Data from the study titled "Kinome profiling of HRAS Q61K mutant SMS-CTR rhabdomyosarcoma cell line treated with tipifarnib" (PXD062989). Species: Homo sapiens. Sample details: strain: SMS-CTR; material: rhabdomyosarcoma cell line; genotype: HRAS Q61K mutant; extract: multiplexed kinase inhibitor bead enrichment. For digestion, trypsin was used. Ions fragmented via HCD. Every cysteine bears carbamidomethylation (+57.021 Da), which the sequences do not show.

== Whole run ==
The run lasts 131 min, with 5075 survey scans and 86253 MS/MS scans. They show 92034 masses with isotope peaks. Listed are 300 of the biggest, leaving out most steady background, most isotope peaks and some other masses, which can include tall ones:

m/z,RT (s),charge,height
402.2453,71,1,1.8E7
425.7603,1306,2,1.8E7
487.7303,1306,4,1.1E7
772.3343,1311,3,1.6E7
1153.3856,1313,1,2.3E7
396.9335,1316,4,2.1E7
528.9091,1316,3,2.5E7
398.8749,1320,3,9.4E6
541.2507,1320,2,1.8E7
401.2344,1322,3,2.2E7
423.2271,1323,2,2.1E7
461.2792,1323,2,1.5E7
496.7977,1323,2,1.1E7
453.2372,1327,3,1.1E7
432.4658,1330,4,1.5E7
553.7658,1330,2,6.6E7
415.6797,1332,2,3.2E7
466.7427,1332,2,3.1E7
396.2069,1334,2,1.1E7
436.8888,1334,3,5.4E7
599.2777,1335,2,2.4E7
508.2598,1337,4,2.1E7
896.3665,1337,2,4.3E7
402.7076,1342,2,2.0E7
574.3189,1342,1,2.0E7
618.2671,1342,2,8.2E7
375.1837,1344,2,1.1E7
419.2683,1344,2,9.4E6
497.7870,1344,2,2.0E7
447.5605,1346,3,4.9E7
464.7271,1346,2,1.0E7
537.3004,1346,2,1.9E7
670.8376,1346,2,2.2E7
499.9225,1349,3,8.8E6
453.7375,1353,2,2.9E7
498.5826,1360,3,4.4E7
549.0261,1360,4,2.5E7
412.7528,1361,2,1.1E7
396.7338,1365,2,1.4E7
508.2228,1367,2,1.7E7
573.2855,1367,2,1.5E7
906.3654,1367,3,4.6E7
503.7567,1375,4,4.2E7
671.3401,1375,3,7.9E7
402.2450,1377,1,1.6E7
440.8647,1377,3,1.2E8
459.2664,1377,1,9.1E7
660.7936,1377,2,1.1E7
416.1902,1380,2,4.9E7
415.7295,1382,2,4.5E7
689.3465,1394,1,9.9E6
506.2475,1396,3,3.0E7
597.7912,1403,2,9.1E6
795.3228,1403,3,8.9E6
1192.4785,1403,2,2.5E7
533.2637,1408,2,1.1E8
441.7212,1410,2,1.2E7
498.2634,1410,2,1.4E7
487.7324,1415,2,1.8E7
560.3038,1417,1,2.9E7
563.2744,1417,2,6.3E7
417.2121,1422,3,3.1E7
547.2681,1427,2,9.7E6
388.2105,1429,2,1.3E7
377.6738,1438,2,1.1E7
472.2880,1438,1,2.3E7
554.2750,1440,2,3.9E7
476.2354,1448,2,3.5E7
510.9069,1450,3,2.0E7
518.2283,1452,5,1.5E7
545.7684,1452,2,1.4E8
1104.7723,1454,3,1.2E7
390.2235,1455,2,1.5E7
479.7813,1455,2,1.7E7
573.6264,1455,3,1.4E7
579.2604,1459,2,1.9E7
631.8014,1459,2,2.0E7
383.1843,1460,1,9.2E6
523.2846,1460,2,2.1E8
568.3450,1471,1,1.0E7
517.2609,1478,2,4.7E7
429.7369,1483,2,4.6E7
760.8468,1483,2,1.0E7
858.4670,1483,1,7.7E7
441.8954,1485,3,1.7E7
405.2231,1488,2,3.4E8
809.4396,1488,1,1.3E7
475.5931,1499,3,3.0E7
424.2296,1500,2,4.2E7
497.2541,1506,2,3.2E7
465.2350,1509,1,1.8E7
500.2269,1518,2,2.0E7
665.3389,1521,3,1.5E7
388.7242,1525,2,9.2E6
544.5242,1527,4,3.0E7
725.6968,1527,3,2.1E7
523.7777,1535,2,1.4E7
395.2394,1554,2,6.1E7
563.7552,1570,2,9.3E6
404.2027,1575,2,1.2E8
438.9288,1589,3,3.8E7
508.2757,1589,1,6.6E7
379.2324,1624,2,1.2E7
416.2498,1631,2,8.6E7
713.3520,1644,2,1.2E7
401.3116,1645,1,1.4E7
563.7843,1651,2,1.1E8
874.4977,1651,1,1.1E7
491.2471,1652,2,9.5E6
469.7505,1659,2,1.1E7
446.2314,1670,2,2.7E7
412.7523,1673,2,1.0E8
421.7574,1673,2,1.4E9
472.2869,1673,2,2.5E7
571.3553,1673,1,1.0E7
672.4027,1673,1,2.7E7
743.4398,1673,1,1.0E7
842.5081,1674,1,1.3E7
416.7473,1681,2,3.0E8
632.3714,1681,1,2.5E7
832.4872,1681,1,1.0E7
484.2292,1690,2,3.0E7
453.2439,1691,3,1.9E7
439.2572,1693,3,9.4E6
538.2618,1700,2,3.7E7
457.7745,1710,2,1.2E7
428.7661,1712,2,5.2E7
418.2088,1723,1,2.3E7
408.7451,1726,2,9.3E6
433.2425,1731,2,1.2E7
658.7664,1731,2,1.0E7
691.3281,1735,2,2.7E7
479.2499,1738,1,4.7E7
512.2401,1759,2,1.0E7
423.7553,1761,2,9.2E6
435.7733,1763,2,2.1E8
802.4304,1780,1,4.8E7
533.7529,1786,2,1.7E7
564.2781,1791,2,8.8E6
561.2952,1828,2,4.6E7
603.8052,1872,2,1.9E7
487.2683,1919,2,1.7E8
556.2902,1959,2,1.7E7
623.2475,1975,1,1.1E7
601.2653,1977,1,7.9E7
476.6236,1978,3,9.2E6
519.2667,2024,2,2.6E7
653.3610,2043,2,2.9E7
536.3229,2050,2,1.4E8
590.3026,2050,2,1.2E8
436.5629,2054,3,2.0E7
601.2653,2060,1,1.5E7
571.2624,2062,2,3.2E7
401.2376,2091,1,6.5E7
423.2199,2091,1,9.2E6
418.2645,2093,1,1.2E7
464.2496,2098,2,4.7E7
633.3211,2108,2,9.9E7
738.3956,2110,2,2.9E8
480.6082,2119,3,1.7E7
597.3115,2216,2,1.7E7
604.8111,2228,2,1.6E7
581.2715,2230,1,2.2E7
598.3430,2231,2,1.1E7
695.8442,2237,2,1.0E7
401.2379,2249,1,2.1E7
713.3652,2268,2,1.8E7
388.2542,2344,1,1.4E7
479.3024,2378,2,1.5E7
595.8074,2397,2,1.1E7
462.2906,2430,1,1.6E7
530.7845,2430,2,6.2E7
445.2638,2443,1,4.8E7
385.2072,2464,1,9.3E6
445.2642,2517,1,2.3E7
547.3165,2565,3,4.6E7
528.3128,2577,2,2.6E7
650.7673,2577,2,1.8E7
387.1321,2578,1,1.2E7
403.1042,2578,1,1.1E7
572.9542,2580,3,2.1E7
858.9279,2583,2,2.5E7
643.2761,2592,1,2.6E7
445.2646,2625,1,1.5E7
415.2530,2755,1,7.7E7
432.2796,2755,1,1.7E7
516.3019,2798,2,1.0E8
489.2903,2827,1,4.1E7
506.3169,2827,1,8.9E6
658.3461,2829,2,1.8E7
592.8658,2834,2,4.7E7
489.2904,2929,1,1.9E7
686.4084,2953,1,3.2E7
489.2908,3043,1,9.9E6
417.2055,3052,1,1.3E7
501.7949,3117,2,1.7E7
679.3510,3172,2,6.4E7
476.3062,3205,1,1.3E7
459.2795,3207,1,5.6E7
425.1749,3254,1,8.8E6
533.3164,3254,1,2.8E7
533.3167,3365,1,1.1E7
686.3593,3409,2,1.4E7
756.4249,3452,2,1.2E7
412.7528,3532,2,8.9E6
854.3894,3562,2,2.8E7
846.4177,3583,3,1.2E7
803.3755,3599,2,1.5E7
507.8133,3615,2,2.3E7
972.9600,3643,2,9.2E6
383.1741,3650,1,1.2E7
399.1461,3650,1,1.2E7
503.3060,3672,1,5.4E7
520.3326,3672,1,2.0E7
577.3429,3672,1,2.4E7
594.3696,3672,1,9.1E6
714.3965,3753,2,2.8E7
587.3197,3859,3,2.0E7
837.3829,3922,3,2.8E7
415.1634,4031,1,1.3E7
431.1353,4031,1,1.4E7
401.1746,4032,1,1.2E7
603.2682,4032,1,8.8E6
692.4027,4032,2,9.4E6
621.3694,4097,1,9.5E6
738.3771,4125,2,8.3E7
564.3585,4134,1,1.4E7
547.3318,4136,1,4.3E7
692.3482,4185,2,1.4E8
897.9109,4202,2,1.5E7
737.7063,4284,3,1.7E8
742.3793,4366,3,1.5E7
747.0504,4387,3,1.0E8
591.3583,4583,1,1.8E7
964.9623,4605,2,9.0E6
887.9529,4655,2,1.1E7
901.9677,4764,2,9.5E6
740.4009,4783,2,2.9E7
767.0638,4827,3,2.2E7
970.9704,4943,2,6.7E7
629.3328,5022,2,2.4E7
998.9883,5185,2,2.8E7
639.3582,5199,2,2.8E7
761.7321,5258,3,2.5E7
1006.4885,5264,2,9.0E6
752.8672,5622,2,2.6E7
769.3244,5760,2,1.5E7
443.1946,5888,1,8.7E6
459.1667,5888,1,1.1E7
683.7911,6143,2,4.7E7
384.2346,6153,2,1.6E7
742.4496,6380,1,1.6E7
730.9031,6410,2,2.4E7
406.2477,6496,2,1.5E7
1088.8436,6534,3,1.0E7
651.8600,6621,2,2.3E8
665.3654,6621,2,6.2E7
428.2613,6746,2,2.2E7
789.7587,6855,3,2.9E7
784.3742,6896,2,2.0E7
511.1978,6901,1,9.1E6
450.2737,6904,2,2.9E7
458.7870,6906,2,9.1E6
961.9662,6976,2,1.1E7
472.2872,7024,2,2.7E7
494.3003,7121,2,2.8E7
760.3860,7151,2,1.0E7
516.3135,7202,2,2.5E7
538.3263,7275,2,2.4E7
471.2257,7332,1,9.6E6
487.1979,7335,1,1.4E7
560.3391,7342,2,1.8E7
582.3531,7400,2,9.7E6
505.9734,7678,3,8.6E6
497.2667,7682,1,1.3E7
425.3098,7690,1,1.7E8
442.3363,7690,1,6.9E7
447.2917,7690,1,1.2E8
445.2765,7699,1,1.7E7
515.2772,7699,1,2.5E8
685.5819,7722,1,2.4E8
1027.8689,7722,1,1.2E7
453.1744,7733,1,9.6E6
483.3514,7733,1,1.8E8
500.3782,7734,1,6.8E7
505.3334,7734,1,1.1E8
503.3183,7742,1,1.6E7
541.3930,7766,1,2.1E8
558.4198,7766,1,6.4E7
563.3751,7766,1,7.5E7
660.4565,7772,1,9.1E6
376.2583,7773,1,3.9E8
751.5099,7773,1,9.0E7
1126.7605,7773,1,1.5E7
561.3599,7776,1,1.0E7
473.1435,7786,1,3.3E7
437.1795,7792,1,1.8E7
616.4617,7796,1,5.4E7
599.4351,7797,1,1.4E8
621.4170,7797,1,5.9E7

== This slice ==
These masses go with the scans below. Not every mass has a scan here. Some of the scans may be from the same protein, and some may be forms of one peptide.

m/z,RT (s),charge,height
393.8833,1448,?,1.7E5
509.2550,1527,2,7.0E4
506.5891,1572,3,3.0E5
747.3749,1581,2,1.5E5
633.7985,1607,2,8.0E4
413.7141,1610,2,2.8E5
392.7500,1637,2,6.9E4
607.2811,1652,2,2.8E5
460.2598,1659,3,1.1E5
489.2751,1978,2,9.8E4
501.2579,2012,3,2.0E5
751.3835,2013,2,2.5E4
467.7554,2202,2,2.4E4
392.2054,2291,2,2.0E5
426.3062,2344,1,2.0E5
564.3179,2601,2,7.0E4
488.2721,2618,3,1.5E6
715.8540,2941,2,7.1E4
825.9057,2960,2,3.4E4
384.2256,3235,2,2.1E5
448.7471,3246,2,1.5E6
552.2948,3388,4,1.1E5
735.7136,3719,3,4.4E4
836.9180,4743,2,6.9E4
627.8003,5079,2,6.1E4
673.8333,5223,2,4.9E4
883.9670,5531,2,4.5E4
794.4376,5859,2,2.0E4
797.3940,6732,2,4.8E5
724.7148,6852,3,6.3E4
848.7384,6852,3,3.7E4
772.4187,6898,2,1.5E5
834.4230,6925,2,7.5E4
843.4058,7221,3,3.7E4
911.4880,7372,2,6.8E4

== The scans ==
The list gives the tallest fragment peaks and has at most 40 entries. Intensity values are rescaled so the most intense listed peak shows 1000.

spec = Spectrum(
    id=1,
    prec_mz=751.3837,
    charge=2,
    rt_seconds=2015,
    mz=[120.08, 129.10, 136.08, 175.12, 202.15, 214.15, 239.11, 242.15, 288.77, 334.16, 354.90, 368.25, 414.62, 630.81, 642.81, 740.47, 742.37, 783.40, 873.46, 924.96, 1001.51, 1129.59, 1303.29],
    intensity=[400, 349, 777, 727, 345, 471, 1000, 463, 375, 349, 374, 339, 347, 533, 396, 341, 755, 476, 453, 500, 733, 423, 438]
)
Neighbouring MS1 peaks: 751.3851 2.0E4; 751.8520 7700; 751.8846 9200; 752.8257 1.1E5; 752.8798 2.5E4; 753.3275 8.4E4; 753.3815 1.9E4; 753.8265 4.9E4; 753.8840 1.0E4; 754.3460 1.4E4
Top hit: QIMQGAHSDFIVR
Probability correct: 90%
Lower-ranked matches: none found
Protein: cGMP-dependent protein kinase 1 (PRKG1, Q13976)
Matched peaks:
  742.37 prec-H2O++
  1001.51 y(9)
  175.12 y(1)
  630.81 y(11)++
  214.15 a(2)
  242.15 b(2)
  873.46 y(7)
  1129.59 y(10)
  120.08 immonium F

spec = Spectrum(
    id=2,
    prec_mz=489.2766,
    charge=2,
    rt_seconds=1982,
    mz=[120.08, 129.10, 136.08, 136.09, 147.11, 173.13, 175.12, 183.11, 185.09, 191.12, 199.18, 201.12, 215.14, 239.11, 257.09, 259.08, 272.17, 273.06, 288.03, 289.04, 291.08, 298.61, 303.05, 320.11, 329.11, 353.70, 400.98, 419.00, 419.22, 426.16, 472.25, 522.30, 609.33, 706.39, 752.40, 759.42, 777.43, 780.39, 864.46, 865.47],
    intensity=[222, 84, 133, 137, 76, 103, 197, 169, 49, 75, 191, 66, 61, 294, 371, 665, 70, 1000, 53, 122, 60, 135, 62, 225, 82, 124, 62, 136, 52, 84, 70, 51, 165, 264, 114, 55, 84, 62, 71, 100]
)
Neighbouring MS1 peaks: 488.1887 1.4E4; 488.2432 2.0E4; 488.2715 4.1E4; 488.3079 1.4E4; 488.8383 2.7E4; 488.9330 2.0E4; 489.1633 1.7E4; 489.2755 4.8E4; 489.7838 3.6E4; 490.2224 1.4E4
Top hit: LSAPSYLAR
Probability correct: 99%
Lower-ranked matches: none found
Protein: Protein salvador homolog 1 (SAV1, Q9H4B6)
Matched peaks:
  706.39 y(6)
  175.12 y(1)
  183.11 b(2)-H2O
  609.33 y(5)
  136.08 immonium Y
  353.70 y(6)++
  173.13 a(2)
  777.43 y(7)
  864.46 y(8)
  201.12 b(2)
  759.42 y(7)-H2O
  522.30 y(4)

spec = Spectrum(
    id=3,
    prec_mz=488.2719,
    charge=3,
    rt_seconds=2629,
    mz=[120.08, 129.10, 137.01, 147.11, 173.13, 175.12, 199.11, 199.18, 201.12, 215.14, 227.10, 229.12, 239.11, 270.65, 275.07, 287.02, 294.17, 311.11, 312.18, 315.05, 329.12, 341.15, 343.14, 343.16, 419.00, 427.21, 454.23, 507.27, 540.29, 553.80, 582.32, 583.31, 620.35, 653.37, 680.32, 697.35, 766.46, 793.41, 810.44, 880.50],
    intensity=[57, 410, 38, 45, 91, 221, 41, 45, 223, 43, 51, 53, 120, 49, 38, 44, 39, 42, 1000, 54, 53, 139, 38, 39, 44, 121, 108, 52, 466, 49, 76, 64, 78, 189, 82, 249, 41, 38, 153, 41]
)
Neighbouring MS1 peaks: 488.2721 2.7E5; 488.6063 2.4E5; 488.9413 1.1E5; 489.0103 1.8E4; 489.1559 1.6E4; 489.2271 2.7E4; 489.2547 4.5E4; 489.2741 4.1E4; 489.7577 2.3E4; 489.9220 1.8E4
Top hit: DLKPENLILDHR
Probability correct: 99%
Lower-ranked matches: none found
Protein: cGMP-dependent protein kinase 1 (PRKG1, Q13976)
Matched peaks:
  312.18 y(2)
  540.29 y(4)
  697.35 b(6)
  201.12 a(2)
  175.12 y(1)
  653.37 y(5)
  810.44 b(7)
  341.15 internal PEN
  427.21 y(3)
  454.23 internal PENL
  680.32 b(6)-NH3
  583.31 b(5)
  229.12 b(2)
  227.10 internal PE
  553.80 y(9)++
  270.65 y(4)++
  766.46 y(6)
  199.11 internal PE-CO
  880.50 y(7)
  294.17 y(2)-H2O
  793.41 b(7)-NH3

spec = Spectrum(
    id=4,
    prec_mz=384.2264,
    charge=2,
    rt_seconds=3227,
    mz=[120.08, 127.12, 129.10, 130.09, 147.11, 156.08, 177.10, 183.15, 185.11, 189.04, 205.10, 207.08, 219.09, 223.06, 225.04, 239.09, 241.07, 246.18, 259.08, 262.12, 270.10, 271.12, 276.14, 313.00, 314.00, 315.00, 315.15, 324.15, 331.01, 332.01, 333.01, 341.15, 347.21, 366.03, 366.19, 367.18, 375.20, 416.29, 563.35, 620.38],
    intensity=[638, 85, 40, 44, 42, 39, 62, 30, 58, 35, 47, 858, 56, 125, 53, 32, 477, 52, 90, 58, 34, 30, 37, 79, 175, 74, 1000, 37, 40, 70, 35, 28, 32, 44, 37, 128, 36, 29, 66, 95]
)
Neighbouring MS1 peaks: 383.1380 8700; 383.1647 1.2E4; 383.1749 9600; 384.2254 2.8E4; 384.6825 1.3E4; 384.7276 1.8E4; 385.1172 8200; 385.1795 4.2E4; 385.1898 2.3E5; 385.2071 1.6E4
Top hit: FGFGLVK
Probability correct: 80%
Lower-ranked matches: none found
Protein: Non-selective voltage-gated ion channel VDAC2 (VDAC2, P45880), if the peptide is right
Matched peaks:
  120.08 immonium F
  620.38 y(6)
  563.35 y(5)
  177.10 a(2)
  262.12 internal GFG
  246.18 y(2)
  205.10 b(2)
  130.09 y(1)-NH3
  147.11 y(1)
  129.10 y(1)-H2O
  375.20 internal GFGL
  416.29 y(4)

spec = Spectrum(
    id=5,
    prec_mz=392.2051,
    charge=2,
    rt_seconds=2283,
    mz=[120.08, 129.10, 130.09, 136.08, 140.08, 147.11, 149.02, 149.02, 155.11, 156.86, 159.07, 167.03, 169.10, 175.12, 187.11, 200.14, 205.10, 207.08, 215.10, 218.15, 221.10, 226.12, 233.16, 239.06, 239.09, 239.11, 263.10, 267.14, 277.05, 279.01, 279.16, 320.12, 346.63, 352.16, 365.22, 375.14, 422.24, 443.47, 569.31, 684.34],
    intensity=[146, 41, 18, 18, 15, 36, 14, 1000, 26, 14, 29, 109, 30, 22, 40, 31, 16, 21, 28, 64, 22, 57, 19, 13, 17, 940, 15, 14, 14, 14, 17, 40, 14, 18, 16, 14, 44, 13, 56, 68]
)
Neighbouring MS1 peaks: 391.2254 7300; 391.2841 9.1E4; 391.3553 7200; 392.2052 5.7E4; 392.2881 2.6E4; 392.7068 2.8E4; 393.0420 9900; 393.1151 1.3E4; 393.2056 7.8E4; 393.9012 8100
Top hit: VDFGFAK
Probability correct: 95%
Lower-ranked matches: none found
Protein: cGMP-dependent protein kinase 1 (PRKG1, Q13976) (or a close relative)
Matched peaks:
  120.08 immonium F
  684.34 y(6)
  218.15 y(2)
  569.31 y(5)
  422.24 y(4)
  129.10 y(1)-H2O
  187.11 a(2)
  147.11 y(1)
  200.14 y(2)-H2O
  215.10 b(2)
  130.09 y(1)-NH3
  365.22 y(3)

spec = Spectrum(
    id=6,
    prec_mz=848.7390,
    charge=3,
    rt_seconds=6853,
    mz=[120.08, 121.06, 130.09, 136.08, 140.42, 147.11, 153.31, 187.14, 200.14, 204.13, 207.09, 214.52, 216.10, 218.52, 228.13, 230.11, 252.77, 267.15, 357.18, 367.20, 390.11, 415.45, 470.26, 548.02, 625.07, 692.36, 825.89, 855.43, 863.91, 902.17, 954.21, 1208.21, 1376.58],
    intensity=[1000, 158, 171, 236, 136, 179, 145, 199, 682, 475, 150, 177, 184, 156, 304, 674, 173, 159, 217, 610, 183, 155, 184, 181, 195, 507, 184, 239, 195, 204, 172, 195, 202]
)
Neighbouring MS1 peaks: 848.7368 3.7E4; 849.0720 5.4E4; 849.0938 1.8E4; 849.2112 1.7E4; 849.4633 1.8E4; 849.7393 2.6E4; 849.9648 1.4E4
Top hit: NLELSQIQEIVDCM(+15.99)YPVEYGK
Probability correct: 90%
Lower-ranked matches: none found
Protein: cGMP-dependent protein kinase 1 (PRKG1, Q13976)
Matched peaks:
  200.14 a(2)
  367.20 y(3)
  692.36 y(6)
  204.13 y(2)
  228.13 b(2)
  855.43 y(7)
  136.08 immonium Y
  357.18 b(3)
  1376.58 y(11)
  470.26 b(4)
  216.10 internal SQ
  147.11 y(1)
  130.09 y(1)-NH3

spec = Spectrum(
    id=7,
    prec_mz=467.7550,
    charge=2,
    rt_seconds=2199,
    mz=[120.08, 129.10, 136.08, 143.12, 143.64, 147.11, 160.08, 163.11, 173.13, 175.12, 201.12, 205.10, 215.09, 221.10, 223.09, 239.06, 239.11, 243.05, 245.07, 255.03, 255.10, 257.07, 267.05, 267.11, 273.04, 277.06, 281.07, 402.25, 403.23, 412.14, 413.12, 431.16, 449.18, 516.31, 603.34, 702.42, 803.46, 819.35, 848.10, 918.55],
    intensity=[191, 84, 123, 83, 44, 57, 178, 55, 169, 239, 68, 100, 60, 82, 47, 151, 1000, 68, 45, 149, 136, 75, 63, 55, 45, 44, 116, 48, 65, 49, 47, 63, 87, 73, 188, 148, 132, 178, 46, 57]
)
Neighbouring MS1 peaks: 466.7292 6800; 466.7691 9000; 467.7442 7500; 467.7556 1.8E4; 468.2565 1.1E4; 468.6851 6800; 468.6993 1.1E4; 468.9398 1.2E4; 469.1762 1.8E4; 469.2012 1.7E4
Top hit: MTVSIIDR
Probability correct: 99%
Lower-ranked matches: none found
Protein: G2/mitotic-specific cyclin-B1 (CCNB1, P14635)
Matched peaks:
  175.12 y(1)
  603.34 y(5)
  702.42 y(6)
  803.46 y(7)
  205.10 a(2)
  516.31 y(4)
  403.23 y(3)
  215.09 b(2)-H2O

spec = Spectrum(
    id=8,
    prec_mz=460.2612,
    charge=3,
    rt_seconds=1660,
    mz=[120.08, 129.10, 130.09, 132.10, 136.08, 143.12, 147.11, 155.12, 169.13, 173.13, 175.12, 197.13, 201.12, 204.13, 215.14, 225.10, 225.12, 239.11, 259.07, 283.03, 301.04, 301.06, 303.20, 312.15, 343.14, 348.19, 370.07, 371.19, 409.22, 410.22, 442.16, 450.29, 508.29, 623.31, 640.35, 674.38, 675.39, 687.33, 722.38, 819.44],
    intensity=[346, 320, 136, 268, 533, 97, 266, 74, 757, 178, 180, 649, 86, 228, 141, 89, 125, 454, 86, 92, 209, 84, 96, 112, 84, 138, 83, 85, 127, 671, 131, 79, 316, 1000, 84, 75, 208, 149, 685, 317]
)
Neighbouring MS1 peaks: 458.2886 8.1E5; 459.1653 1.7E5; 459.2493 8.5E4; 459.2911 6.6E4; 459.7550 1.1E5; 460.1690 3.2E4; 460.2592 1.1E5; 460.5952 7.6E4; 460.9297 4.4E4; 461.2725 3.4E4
Top hit: VPSHLQAETLVGK
Probability correct: 90%
Lower-ranked matches: none found
Protein: Desmocollin-1 (DSC1, Q08554), a common contaminant
Matched peaks:
  169.13 a(2)
  197.13 b(2)
  129.10 y(1)-H2O
  147.11 y(1)
  204.13 y(2)
  130.09 y(1)-NH3
  303.20 y(3)
  640.35 y(12)++

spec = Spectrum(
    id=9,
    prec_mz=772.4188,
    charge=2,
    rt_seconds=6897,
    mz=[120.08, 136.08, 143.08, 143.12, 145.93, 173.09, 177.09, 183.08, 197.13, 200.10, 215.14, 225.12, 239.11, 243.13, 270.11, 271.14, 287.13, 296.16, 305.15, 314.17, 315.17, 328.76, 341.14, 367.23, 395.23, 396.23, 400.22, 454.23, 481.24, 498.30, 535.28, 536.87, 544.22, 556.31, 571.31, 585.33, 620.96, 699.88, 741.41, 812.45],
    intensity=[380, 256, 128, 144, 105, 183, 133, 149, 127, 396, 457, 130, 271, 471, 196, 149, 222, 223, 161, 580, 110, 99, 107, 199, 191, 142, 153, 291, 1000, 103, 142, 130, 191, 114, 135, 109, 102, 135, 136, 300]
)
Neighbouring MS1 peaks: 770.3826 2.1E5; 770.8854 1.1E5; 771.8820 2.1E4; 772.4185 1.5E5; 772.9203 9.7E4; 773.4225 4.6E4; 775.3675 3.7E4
Top hit: ELAVSALGAIATAAQAS
Probability correct: 90%
Lower-ranked matches: none found
Protein: Importin-4 (IPO4, Q8TEX9)
Matched peaks:
  314.17 b(3)
  243.13 b(2)
  215.14 a(2)
  812.45 b(9)
  296.16 b(3)-H2O
  287.13 y(3)-H2O
  395.23 b(4)-H2O
  305.15 y(3)
  271.14 internal AAQ
  741.41 b(8)
  571.31 b(6)
  177.09 y(2)
  225.12 b(2)-H2O

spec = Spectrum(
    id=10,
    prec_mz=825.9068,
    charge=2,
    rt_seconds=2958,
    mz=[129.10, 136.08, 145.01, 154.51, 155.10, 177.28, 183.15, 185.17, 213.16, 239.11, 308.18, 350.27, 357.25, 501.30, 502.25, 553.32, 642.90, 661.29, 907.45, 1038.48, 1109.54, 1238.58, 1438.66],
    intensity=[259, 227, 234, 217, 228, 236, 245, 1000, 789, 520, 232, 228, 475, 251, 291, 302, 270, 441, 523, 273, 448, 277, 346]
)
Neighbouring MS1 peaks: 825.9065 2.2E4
Top hit: IVEAEAMNYEGSPIK
Probability correct: 99%
Lower-ranked matches: none found
Protein: Nucleophosmin (NPM1, P06748)
Matched peaks:
  185.17 a(2)
  213.16 b(2)
  907.45 y(8)
  357.25 y(3)
  1109.54 y(10)
  1438.66 y(13)
  1238.58 y(11)
  129.10 y(1)-H2O
  501.30 y(5)
  136.08 immonium Y

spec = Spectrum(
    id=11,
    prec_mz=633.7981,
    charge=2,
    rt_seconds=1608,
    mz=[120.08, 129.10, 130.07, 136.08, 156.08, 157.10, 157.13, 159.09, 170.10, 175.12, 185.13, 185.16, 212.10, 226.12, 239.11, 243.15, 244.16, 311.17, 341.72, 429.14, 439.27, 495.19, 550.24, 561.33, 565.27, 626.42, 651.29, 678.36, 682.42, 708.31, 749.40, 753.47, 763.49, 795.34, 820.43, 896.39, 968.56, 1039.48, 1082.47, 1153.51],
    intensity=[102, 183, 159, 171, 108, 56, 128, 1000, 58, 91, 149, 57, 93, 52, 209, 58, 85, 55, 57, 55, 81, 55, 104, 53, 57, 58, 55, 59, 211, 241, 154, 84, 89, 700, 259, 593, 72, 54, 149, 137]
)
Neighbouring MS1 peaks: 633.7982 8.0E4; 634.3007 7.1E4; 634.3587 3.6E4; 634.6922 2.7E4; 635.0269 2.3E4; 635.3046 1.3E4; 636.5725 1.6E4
Top hit: LAWTSGTNCTR
Probability correct: 99%
Lower-ranked matches: none found
Protein: Non-selective voltage-gated ion channel VDAC2 (VDAC2, P45880)
Matched peaks:
  159.09 immonium W
  795.34 y(7)
  896.39 y(8)
  708.31 y(6)
  185.13 b(2)
  1082.47 y(9)
  1153.51 y(10)
  157.13 a(2)
  550.24 y(4)
  175.12 y(1)
  651.29 y(5)

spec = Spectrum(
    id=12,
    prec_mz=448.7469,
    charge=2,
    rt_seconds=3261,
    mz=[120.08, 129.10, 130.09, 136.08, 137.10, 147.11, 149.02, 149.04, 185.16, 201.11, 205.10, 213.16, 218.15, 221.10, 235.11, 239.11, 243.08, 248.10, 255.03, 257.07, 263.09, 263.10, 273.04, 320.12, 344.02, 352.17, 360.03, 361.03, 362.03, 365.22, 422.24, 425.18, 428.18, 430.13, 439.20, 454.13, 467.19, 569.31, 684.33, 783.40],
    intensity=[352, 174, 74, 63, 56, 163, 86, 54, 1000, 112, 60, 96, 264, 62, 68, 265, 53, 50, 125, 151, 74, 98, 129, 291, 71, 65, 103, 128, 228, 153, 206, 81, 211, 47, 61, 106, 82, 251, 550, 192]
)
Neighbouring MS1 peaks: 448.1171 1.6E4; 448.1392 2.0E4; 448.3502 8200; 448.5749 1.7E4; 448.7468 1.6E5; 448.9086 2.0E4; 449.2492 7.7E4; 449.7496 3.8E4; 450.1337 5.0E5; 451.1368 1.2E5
Compared with scan 5, the neutral mass is about 113.08 Da heavier. Shared peaks include that scan's y(1), y(2), y(3), y(4), y(5) and y(6).
Top hit: LVDFGFAK
Probability correct: 99%
Lower-ranked matches: none found
Protein: cGMP-dependent protein kinase 1 (PRKG1, Q13976) (or a close relative)
Matched peaks:
  185.16 a(2)
  684.33 y(6)
  120.08 immonium F
  320.12 internal DFG
  218.15 y(2)
  569.31 y(5)
  422.24 y(4)
  783.40 y(7)
  129.10 y(1)-H2O
  147.11 y(1)
  365.22 y(3)
  263.10 internal DF
  213.16 b(2)
  467.19 internal DFGF
  130.09 y(1)-NH3
  235.11 internal DF-CO
  352.17 internal FGF
  205.10 internal FG

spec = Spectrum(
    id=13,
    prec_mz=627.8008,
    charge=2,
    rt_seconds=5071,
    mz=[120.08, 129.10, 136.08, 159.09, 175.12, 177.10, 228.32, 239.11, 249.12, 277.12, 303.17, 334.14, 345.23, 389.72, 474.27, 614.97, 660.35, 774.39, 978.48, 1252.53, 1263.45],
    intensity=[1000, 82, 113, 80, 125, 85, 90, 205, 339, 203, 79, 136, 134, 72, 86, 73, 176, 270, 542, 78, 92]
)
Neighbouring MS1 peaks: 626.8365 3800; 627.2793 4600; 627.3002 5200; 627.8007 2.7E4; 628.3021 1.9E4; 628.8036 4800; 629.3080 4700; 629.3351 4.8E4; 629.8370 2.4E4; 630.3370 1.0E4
Top hit: FEGFNWEGLR
Probability correct: 99%
Lower-ranked matches: none found
Protein: cGMP-dependent protein kinase 1 (PRKG1, Q13976)
Matched peaks:
  120.08 immonium F
  978.48 y(8)
  249.12 a(2)
  774.39 y(6)
  277.12 b(2)
  660.35 y(5)
  334.14 b(3)
  345.23 y(3)
  175.12 y(1)
  474.27 y(4)
  159.09 immonium W

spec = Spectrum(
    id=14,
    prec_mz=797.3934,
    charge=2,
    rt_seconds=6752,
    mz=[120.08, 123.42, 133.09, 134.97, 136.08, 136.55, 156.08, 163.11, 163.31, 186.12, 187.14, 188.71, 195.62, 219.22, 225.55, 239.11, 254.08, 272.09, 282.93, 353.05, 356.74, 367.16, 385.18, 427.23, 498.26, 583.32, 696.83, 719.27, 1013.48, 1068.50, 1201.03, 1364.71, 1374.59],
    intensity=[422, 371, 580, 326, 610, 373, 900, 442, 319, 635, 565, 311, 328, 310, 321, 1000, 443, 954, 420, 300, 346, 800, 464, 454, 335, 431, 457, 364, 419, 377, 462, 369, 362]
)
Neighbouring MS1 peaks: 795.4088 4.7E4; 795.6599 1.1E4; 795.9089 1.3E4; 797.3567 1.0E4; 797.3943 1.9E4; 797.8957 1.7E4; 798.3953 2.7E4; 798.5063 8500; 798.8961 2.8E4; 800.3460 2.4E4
Top hit: none found

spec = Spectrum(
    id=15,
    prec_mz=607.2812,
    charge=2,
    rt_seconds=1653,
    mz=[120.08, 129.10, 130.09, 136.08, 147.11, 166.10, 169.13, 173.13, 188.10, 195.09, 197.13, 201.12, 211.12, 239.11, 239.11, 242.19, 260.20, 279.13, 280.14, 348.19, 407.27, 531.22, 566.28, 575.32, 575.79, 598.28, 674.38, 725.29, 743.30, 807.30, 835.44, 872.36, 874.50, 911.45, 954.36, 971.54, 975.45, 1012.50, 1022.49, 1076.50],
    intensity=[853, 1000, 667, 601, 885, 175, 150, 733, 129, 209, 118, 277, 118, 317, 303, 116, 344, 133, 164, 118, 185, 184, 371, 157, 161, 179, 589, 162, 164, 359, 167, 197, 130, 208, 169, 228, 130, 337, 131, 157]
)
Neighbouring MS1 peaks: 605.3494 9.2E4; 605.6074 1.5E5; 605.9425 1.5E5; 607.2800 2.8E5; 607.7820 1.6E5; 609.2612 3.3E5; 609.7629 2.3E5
Top hit: HTEYM(+15.99)EFLK
Probability correct: 99%
Lower-ranked matches: none found
Protein: cGMP-dependent protein kinase 1 (PRKG1, Q13976)
Matched peaks:
  129.10 y(1)-H2O
  147.11 y(1)
  120.08 immonium F
  130.09 y(1)-NH3
  136.08 immonium Y
  807.30 b(6)
  260.20 y(2)
  1012.50 y(8)-CH4SO
  239.11 b(2)
  911.45 y(7)-CH4SO
  407.27 y(3)
  531.22 b(4)
  598.28 prec-H2O++
  954.36 b(7)
  743.30 b(6)-CH4SO
  1076.50 y(8)
  975.45 y(7)
  211.12 a(2)
  242.19 y(2)-H2O

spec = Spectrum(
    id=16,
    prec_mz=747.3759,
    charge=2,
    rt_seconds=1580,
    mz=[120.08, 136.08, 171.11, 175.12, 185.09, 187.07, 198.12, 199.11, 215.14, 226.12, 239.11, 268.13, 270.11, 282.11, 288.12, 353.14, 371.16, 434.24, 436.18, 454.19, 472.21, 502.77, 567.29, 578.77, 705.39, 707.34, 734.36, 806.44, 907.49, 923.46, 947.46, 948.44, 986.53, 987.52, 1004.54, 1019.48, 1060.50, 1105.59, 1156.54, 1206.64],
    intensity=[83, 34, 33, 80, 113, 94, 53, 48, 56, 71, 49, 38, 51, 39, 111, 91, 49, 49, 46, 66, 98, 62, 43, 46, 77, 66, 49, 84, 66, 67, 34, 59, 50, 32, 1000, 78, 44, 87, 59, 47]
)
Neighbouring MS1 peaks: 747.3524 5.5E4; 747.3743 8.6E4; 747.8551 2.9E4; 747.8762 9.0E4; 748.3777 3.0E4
Top hit: ADTTTPTTSAITASR
Probability correct: 99%
Lower-ranked matches: none found
Protein: Bromodomain-containing protein 3 (BRD3, Q15059)
Matched peaks:
  1004.54 y(10)
  288.12 b(3)
  472.21 b(5)-H2O
  187.07 b(2)
  1105.59 y(11)
  806.44 y(8)
  175.12 y(1)
  705.39 y(7)
  907.49 y(9)
  502.77 y(10)++
  215.14 internal IT
  270.11 b(3)-H2O
  986.53 y(10)-H2O
  434.24 y(4)
  371.16 b(4)-H2O
  199.11 internal TP
  1206.64 y(12)
  171.11 internal TP-CO
  987.52 y(10)-NH3

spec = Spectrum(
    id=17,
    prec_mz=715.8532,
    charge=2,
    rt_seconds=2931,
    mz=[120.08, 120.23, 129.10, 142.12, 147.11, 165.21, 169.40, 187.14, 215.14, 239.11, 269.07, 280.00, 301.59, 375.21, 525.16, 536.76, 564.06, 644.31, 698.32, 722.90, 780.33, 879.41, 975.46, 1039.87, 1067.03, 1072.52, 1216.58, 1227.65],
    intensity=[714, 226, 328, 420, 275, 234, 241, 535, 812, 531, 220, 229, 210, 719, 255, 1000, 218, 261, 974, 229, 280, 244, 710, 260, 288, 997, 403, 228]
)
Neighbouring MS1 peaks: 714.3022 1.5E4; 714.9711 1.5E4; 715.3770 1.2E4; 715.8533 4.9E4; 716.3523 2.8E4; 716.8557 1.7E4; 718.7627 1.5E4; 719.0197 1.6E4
Top hit: LTGSPPFSGPDPMK
Probability correct: 90%
Lower-ranked matches: none found
Protein: cGMP-dependent protein kinase 1 (PRKG1, Q13976)
Matched peaks:
  536.76 y(10)++
  1072.52 y(10)
  215.14 b(2)
  375.21 y(3)
  120.08 immonium F
  975.46 y(9)
  187.14 a(2)
  1216.58 y(12)
  129.10 y(1)-H2O
  147.11 y(1)
  644.31 y(6)

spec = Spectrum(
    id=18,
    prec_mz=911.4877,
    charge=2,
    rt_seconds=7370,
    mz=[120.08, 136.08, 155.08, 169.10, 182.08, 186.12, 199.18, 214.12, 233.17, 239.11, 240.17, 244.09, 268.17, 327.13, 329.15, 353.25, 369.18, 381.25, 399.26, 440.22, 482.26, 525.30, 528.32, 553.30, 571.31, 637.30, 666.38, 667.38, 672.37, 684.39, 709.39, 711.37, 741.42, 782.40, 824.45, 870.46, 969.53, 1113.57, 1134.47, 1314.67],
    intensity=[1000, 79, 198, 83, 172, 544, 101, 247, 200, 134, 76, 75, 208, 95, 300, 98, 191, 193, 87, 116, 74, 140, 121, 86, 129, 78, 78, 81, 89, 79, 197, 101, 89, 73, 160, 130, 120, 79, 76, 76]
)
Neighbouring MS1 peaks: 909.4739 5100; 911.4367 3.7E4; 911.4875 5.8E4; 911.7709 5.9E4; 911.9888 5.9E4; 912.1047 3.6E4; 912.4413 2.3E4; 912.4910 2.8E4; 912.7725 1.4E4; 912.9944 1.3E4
Top hit: LLNETLGEVGSPGLLFY
Probability correct: 99%
Lower-ranked matches: none found
Protein: Importin-4 (IPO4, Q8TEX9)
Matched peaks:
  120.08 immonium F
  329.15 y(2)
  268.17 internal PGL
  155.08 internal PG
  709.39 y(6)
  381.25 internal PGLL
  182.08 y(1)
  870.46 b(8)
  571.31 b(5)
  528.32 internal PGLLF
  969.53 b(9)
  199.18 a(2)
  741.42 b(7)
  553.30 b(5)-H2O
  684.39 b(6)
  1113.57 b(11)
  136.08 immonium Y
  666.38 b(6)-H2O
  244.09 internal NE

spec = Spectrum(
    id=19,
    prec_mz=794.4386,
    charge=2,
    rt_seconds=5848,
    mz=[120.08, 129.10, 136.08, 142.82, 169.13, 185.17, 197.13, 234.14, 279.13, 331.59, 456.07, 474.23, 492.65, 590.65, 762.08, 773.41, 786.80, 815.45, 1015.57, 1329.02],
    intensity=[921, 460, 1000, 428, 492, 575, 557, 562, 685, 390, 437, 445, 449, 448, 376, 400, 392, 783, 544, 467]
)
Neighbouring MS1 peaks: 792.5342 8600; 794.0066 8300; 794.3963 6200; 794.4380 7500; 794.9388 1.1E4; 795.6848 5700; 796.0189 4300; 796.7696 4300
Top hit: VPTFQSLPEEILSK
Probability correct: 75%
Lower-ranked matches: none found
Protein: cGMP-dependent protein kinase 1 (PRKG1, Q13976), if the peptide is right
Matched peaks:
  120.08 immonium F
  815.45 y(7)
  234.14 y(2)
  197.13 b(2)
  1015.57 y(9)
  169.13 a(2)
  129.10 y(1)-H2O
  474.23 internal PTFQ
  773.41 b(7)

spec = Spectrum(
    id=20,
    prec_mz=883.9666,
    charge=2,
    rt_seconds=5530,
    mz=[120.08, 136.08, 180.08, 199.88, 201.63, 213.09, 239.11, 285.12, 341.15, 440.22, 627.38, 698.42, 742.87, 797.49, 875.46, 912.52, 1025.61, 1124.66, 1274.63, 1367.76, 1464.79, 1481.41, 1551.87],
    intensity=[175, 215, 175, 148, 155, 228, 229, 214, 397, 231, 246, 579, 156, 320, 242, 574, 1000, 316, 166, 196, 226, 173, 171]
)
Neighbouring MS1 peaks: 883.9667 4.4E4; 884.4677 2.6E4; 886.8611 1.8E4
Top hit: QSSPDQVIDVAPELLR
Probability correct: 99%
Lower-ranked matches: none found
Protein: Importin-4 (IPO4, Q8TEX9)
Matched peaks:
  1025.61 y(9)
  698.42 y(6)
  912.52 y(8)
  341.15 internal PDQ
  797.49 y(7)
  1124.66 y(10)
  627.38 y(5)
  875.46 prec-NH3++
  440.22 internal PDQV
  213.09 internal PD
  1464.79 y(13)
  285.12 b(3)-H2O
  1367.76 y(12)
  1551.87 y(14)

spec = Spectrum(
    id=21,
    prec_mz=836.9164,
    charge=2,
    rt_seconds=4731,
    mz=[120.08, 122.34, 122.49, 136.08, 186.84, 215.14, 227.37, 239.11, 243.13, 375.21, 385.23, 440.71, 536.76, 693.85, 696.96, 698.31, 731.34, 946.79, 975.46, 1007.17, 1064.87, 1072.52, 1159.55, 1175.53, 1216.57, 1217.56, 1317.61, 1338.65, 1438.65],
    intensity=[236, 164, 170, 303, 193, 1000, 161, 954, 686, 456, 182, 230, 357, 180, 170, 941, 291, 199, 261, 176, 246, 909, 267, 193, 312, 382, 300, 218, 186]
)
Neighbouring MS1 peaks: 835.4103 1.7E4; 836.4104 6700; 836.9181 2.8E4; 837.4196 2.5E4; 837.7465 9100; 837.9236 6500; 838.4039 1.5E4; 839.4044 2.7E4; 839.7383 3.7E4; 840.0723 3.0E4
Relative to scan 17, the neutral mass is about 242.13 Da heavier. Recurring here: scan 17's y(3), y(9), y(10), y(10)++ and y(12).
Top hit: ELLTGSPPFSGPDPMK
Probability correct: 99%
Lower-ranked matches: none found
Protein: cGMP-dependent protein kinase 1 (PRKG1, Q13976)
Matched peaks:
  215.14 a(2)
  1072.52 y(10)
  243.13 b(2)
  375.21 y(3)
  1217.56 y(12) iso1
  536.76 y(10)++
  1216.57 y(12)
  1317.61 y(13)
  731.34 y(7)
  1159.55 y(11)
  975.46 y(9)
  120.08 immonium F

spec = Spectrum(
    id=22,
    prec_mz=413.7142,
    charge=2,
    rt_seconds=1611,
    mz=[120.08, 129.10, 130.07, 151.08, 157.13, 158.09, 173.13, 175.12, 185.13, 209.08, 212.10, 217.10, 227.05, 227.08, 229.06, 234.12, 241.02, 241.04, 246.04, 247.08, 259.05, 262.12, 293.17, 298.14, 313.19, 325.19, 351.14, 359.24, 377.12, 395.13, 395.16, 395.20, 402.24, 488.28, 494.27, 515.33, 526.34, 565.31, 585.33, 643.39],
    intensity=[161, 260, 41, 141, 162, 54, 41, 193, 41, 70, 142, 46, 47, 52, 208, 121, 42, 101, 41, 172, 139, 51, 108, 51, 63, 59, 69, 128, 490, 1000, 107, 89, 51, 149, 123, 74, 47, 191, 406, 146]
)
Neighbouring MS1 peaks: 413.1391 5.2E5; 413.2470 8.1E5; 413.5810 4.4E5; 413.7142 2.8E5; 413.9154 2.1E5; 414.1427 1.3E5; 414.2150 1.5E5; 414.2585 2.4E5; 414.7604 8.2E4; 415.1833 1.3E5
Top hit: NFAVGYR
Probability correct: 95%
Lower-ranked matches: none found
Protein: Non-selective voltage-gated ion channel VDAC2 (VDAC2, P45880)
Matched peaks:
  175.12 y(1)
  565.31 y(5)
  120.08 immonium F
  494.27 y(4)
  234.12 a(2)
  395.20 y(3)
  158.09 y(1)-NH3
  262.12 b(2)

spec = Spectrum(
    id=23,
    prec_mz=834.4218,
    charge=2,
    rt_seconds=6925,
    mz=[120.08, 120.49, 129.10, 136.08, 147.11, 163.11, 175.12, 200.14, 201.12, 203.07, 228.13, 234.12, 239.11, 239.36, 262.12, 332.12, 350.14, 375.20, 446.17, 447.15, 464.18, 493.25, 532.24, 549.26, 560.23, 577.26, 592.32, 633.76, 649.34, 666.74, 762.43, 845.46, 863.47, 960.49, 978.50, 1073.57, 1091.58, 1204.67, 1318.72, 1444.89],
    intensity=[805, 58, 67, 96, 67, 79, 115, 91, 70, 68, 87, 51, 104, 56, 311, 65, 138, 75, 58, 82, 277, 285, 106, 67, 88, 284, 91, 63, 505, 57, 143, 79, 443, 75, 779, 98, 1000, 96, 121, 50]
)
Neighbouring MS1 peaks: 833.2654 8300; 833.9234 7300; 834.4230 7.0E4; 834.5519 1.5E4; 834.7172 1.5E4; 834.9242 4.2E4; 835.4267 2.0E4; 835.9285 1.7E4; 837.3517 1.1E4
Top hit: SDFNIIDTLGVGGFGR
Probability correct: 99%
Lower-ranked matches: none found
Protein: cGMP-dependent protein kinase 1 (PRKG1, Q13976)
Matched peaks:
  1091.58 y(11)
  120.08 immonium F
  978.50 y(10)
  649.34 y(7)
  863.47 y(9)
  262.12 internal FN
  493.25 y(5)
  577.26 b(5)
  464.18 b(4)
  762.43 y(8)
  350.14 b(3)
  1318.72 y(13)
  175.12 y(1)
  1073.57 y(11)-H2O
  1204.67 y(12)
  592.32 y(6)
  200.14 internal NI-CO
  560.23 b(5)-NH3
  228.13 internal NI
  447.15 b(4)-NH3
  845.46 y(9)-H2O
  375.20 internal FNI
  960.49 y(10)-H2O
  203.07 b(2)
  549.26 a(5)
  332.12 b(3)-H2O
  446.17 b(4)-H2O
  234.12 internal FN-CO

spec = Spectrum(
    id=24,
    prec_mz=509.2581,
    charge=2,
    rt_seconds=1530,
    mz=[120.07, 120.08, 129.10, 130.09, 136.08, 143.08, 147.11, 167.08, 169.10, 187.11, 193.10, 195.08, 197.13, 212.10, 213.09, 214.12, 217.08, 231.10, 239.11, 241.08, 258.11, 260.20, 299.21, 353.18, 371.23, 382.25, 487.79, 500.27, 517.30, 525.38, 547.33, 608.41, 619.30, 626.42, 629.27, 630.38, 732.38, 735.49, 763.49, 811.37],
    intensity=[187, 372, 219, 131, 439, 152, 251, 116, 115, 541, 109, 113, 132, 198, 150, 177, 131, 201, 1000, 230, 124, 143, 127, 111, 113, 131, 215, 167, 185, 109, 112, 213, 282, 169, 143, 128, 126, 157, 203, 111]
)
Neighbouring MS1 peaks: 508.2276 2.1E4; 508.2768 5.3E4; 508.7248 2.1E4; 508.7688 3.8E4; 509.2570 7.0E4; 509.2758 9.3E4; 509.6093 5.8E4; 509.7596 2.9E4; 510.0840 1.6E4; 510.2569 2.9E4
Top hit: EEEIQELK
Probability correct: 99%
Lower-ranked matches: none found
Protein: cGMP-dependent protein kinase 1 (PRKG1, Q13976)
Matched peaks:
  147.11 y(1)
  241.08 b(2)-H2O
  129.10 y(1)-H2O
  231.10 a(2)
  517.30 y(4)
  500.27 y(4)-NH3
  260.20 y(2)
  130.09 y(1)-NH3
  630.38 y(5)
  371.23 y(3)-H2O

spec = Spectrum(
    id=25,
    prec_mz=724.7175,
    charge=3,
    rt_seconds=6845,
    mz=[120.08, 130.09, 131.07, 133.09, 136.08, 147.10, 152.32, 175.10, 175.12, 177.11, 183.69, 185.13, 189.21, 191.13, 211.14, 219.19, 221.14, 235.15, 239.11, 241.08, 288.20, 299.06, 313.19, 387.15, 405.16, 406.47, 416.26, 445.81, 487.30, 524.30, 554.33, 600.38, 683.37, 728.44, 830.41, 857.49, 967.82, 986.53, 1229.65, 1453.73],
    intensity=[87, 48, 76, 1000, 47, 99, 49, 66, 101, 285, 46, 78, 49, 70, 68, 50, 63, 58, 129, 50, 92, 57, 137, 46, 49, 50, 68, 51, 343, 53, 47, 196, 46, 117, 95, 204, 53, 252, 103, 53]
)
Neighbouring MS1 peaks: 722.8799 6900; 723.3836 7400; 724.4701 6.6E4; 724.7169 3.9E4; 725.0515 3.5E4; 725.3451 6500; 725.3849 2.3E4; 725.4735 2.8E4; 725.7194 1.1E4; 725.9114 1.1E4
Top hit: LAQIQEM(+15.99)IGSVEEQLAQLR
Probability correct: 99%
Lower-ranked matches: none found
Protein: Keratin, type I cytoskeletal 14 (KRT14, P02533) (or a close relative), a common contaminant
Matched peaks:
  487.30 y(4)
  986.53 y(8)
  857.49 y(7)
  600.38 y(5)
  313.19 b(3)
  728.44 y(6)
  1229.65 y(11)
  175.12 y(1)
  830.41 b(7)
  288.20 y(2)
  185.13 b(2)
  416.26 y(3)
  554.33 b(5)
  683.37 b(6)
  387.15 internal EEQ

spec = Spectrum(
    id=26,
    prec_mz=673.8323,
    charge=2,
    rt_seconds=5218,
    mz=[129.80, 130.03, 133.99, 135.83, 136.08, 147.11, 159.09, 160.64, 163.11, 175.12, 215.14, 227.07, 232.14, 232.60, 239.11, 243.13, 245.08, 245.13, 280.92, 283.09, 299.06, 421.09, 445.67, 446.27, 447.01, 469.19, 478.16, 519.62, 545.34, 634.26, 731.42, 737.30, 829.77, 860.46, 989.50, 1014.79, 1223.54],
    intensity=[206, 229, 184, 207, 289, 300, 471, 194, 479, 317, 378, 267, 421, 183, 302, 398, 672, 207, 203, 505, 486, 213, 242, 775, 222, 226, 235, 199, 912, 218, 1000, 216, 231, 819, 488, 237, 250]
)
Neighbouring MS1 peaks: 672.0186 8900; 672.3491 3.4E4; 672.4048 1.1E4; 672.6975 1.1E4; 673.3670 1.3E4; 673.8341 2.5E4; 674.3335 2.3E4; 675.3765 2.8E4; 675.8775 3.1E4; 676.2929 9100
Top hit: EDLEEWVTIGR
Probability correct: 99%
Lower-ranked matches: none found
Protein: Importin-4 (IPO4, Q8TEX9)
Matched peaks:
  731.42 y(6)
  545.34 y(5)
  860.46 y(7)
  446.27 y(4)
  245.08 b(2)
  989.50 y(8)
  159.09 immonium W
  232.14 y(2)
  243.13 internal LE
  215.14 internal TI
  175.12 y(1)
  227.07 b(2)-H2O
  469.19 b(4)-H2O

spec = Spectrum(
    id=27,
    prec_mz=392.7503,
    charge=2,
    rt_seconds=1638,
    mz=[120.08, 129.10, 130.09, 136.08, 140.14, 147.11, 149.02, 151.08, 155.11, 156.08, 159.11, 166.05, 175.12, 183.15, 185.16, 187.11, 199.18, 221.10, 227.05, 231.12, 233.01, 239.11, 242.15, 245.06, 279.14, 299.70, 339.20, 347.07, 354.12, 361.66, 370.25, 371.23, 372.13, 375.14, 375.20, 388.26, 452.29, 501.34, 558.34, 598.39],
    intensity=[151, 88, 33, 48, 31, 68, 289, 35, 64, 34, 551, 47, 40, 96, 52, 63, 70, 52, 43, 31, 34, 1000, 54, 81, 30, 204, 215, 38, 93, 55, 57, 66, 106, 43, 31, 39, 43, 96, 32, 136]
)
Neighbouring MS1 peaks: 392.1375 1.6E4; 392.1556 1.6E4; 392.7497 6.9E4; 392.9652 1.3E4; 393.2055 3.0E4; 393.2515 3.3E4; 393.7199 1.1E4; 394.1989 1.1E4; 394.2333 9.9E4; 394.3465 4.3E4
Top hit: SVPIQIK
Probability correct: 95%
Lower-ranked matches: none found
Protein: Desmocollin-1 (DSC1, Q08554), a common contaminant
Matched peaks:
  159.11 a(2)
  339.20 internal PIQ
  299.70 y(5)++
  598.39 y(5)
  501.34 y(4)
  129.10 y(1)-H2O
  147.11 y(1)
  371.23 y(3)-NH3
  187.11 b(2)
  370.25 y(3)-H2O
  452.29 internal PIQI
  388.26 y(3)
  130.09 y(1)-NH3

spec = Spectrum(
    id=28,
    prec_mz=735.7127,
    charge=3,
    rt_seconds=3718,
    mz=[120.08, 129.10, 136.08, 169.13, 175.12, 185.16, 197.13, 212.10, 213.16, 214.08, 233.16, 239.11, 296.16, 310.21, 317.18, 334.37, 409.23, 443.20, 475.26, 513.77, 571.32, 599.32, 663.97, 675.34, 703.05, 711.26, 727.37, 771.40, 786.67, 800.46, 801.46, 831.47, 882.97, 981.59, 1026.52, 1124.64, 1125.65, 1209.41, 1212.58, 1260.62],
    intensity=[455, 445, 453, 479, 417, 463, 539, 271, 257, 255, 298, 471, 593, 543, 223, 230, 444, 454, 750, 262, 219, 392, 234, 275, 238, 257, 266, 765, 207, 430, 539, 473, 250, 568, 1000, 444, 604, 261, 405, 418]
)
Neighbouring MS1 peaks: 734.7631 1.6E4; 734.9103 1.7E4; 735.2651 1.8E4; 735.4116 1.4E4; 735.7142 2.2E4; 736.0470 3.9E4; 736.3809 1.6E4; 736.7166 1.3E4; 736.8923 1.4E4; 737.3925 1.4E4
Top hit: (-17.03)-QALM(+15.99)PVILQDAPSAPGHAPHR
Probability correct: 90%
Lower-ranked matches: none found
Protein: Serine/threonine-protein kinase D2 (PRKD2, Q9BZL6)
Matched peaks:
  1026.52 y(10)
  771.40 y(7)
  296.16 b(3)
  310.21 internal PVI
  443.20 b(4)
  409.23 y(3)
  175.12 y(1)
  1212.58 y(12)
  727.37 y(14)++
  513.77 y(10)++

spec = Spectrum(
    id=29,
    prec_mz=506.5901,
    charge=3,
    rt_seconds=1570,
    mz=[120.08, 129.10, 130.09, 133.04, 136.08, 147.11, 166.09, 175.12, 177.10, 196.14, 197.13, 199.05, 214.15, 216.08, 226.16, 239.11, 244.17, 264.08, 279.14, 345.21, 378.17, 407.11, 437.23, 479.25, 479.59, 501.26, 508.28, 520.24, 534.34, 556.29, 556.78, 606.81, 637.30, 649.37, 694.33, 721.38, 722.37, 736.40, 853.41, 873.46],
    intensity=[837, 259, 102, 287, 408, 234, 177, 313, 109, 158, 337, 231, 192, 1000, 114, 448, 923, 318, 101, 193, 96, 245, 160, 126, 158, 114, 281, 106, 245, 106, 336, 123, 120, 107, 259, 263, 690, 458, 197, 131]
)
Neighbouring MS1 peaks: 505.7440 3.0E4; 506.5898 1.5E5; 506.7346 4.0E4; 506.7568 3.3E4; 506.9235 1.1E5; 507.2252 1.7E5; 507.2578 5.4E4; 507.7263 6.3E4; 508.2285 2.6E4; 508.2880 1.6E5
Top hit: QIM(+15.99)QGAHSDFIVR
Probability correct: 99%
Lower-ranked matches: none found
Protein: cGMP-dependent protein kinase 1 (PRKG1, Q13976)
Matched peaks:
  120.08 immonium F
  736.40 y(6)
  556.78 y(10)-NH3++
  175.12 y(1)
  534.34 y(4)
  214.15 a(2)
  437.23 y(7)++
  873.46 y(7)
  501.26 y(9)++
  649.37 y(5)
  556.29 y(10)-H2O++
Looks chimeric with: CMDVYTPK (2+, m/z 507.23): y(1) 147.11, y(2) 244.17, y(3) 345.21, b(3) 407.11, y(6) 722.37, y(7) 853.41

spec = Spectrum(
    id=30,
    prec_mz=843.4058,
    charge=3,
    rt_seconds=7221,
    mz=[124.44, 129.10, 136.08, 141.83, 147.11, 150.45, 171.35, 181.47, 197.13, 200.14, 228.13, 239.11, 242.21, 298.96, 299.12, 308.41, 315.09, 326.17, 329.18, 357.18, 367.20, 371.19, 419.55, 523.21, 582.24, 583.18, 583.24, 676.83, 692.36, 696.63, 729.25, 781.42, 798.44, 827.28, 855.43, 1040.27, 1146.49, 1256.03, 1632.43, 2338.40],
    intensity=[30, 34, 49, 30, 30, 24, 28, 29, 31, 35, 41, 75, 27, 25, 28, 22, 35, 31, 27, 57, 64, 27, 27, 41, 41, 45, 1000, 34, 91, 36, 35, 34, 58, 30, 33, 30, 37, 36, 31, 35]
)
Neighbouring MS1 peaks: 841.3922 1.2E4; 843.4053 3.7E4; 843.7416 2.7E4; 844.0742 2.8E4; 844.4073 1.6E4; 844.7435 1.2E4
Against scan 6, this peptide measures about 16.00 Da lighter. Shared peaks include that scan's b(2), b(3), y(1), y(3), y(6) and y(7).
Top hit: NLELSQIQEIVDCMYPVEYGK
Probability correct: 90%
Lower-ranked matches: none found
Protein: cGMP-dependent protein kinase 1 (PRKG1, Q13976)
Matched peaks:
  692.36 y(6)
  367.20 y(3)
  798.44 b(7)
  357.18 b(3)
  136.08 immonium Y
  228.13 b(2)
  1146.49 y(9)
  200.14 a(2)
  781.42 b(7)-NH3
  129.10 y(1)-H2O
  855.43 y(7)
  326.17 internal PVE
  147.11 y(1)
  371.19 internal IQE
  329.18 a(3)

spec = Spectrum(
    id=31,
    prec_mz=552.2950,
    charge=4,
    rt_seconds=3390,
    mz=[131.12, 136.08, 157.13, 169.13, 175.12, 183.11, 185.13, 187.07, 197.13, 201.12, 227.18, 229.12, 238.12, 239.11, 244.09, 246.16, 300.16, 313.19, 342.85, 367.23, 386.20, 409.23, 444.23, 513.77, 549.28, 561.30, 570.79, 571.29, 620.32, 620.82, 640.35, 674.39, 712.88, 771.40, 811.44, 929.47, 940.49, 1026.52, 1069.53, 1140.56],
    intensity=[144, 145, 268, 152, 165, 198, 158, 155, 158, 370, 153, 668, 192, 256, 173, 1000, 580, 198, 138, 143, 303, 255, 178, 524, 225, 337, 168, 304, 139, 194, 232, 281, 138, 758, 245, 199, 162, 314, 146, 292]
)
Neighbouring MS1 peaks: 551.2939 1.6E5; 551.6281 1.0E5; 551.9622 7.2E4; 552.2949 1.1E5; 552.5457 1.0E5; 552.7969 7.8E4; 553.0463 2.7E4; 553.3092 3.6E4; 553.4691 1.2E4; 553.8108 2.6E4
Compared with scan 28, the neutral mass is about 1.03 Da heavier. The peaks in common include that scan's y(1), y(3), y(7), y(10) and y(10)++. Shifted by that mass: scan 28's b(4) to 444.23.
Top hit: QALMPVILQDAPSAPGHAPHR
Probability correct: 90%
Lower-ranked matches: none found
Protein: Serine/threonine-protein kinase D2 (PRKD2, Q9BZL6)
Matched peaks:
  771.40 y(7)
  513.77 y(10)++
  1026.52 y(10)
  386.20 y(7)++
  409.23 y(3)
  640.35 b(6)
  549.28 y(11)++
  929.47 y(9)
  313.19 b(3)
  444.23 b(4)
  175.12 y(1)
  342.85 y(10)+++

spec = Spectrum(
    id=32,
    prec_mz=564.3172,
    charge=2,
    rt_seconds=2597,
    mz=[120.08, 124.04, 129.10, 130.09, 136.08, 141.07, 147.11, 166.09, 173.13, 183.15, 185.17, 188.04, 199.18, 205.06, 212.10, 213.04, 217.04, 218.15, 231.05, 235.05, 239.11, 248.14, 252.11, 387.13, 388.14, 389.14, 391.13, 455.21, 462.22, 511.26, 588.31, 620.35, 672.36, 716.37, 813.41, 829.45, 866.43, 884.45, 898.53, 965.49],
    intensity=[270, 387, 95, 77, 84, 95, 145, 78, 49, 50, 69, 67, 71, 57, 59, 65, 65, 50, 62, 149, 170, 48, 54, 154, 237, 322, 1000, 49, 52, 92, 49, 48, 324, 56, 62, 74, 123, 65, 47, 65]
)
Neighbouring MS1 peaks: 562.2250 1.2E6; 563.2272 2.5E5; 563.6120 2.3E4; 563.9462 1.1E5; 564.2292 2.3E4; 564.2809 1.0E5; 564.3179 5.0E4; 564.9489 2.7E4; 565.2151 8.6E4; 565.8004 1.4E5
Top hit: QTLIPIDEAK
Probability correct: 90%
Lower-ranked matches: none found
Protein: Importin-4 (IPO4, Q8TEX9)
Matched peaks:
  672.36 y(6)
  147.11 y(1)
  129.10 y(1)-H2O
  130.09 y(1)-NH3
  212.10 b(2)-H2O
  462.22 y(4)
  218.15 y(2)
  898.53 y(8)

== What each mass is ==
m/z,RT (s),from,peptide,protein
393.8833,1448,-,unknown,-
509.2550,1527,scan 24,EEEIQELK,PRKG1
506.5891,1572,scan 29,QIM(+15.99)QGAHSDFIVR,PRKG1
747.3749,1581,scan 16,ADTTTPTTSAITASR,BRD3
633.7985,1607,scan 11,LAWTSGTNCTR,VDAC2
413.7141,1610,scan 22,NFAVGYR,VDAC2
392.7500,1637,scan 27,SVPIQIK,"DSC1, a contaminant"
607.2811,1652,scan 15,HTEYM(+15.99)EFLK,PRKG1
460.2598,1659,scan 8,VPSHLQAETLVGK,"DSC1, a contaminant"
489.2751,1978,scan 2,LSAPSYLAR,SAV1
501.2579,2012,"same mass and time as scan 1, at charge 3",QIMQGAHSDFIVR,PRKG1
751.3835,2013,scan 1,QIMQGAHSDFIVR,PRKG1
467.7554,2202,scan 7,MTVSIIDR,CCNB1
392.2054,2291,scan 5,VDFGFAK,PRKG1 (or a close relative)
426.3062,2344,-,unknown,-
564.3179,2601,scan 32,QTLIPIDEAK,IPO4
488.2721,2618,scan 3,DLKPENLILDHR,PRKG1
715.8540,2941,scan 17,LTGSPPFSGPDPMK,PRKG1
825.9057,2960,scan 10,IVEAEAMNYEGSPIK,NPM1
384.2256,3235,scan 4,FGFGLVK (uncertain),"VDAC2, if the peptide is right"
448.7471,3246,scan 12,LVDFGFAK,PRKG1 (or a close relative)
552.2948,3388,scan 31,QALMPVILQDAPSAPGHAPHR,PRKD2
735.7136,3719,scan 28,(-17.03)-QALM(+15.99)PVILQDAPSAPGHAPHR,PRKD2
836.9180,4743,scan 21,ELLTGSPPFSGPDPMK,PRKG1
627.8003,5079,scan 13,FEGFNWEGLR,PRKG1
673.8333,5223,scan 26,EDLEEWVTIGR,IPO4
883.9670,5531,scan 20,QSSPDQVIDVAPELLR,IPO4
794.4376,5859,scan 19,VPTFQSLPEEILSK (uncertain),"PRKG1, if the peptide is right"
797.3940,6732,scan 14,unknown,-
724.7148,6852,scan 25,LAQIQEM(+15.99)IGSVEEQLAQLR,"KRT14 (or a close relative), a contaminant"
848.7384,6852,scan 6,NLELSQIQEIVDCM(+15.99)YPVEYGK,PRKG1
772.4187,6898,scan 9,ELAVSALGAIATAAQAS,IPO4
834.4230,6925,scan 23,SDFNIIDTLGVGGFGR,PRKG1
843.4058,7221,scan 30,NLELSQIQEIVDCMYPVEYGK,PRKG1
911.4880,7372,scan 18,LLNETLGEVGSPGLLFY,IPO4

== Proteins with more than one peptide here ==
- Scans 1, 3, 5, 6, 12, 13, 15, 17, 21, 23, 24, 29 and 30: 11 peptides of cGMP-dependent protein kinase 1 (PRKG1, Q13976). These scans cover residues 30-37, 106-126, 209-217, 358-373, 411-423, 484-495, 500-507, 550-565 and 619-628 of its 671 residues. 2 of the peptides could also come from a close relative. Scan 19 may belong here too.
- Scans 8 and 27: 2 peptides of Desmocollin-1 (DSC1, Q08554), a common contaminant. These scans cover residues 37-49 and 643-649 of its 894 residues.
- Scans 9, 18, 20, 26 and 32: 5 peptides of Importin-4 (IPO4, Q8TEX9). These scans cover residues 163-179, 211-220, 498-514, 993-1003 and 1010-1025 of its 1081 residues.
- Scans 11 and 22: 2 peptides of Non-selective voltage-gated ion channel VDAC2 (VDAC2, P45880). These scans cover residues 179-185 and 219-229 of its 294 residues. Scan 4 may belong here too.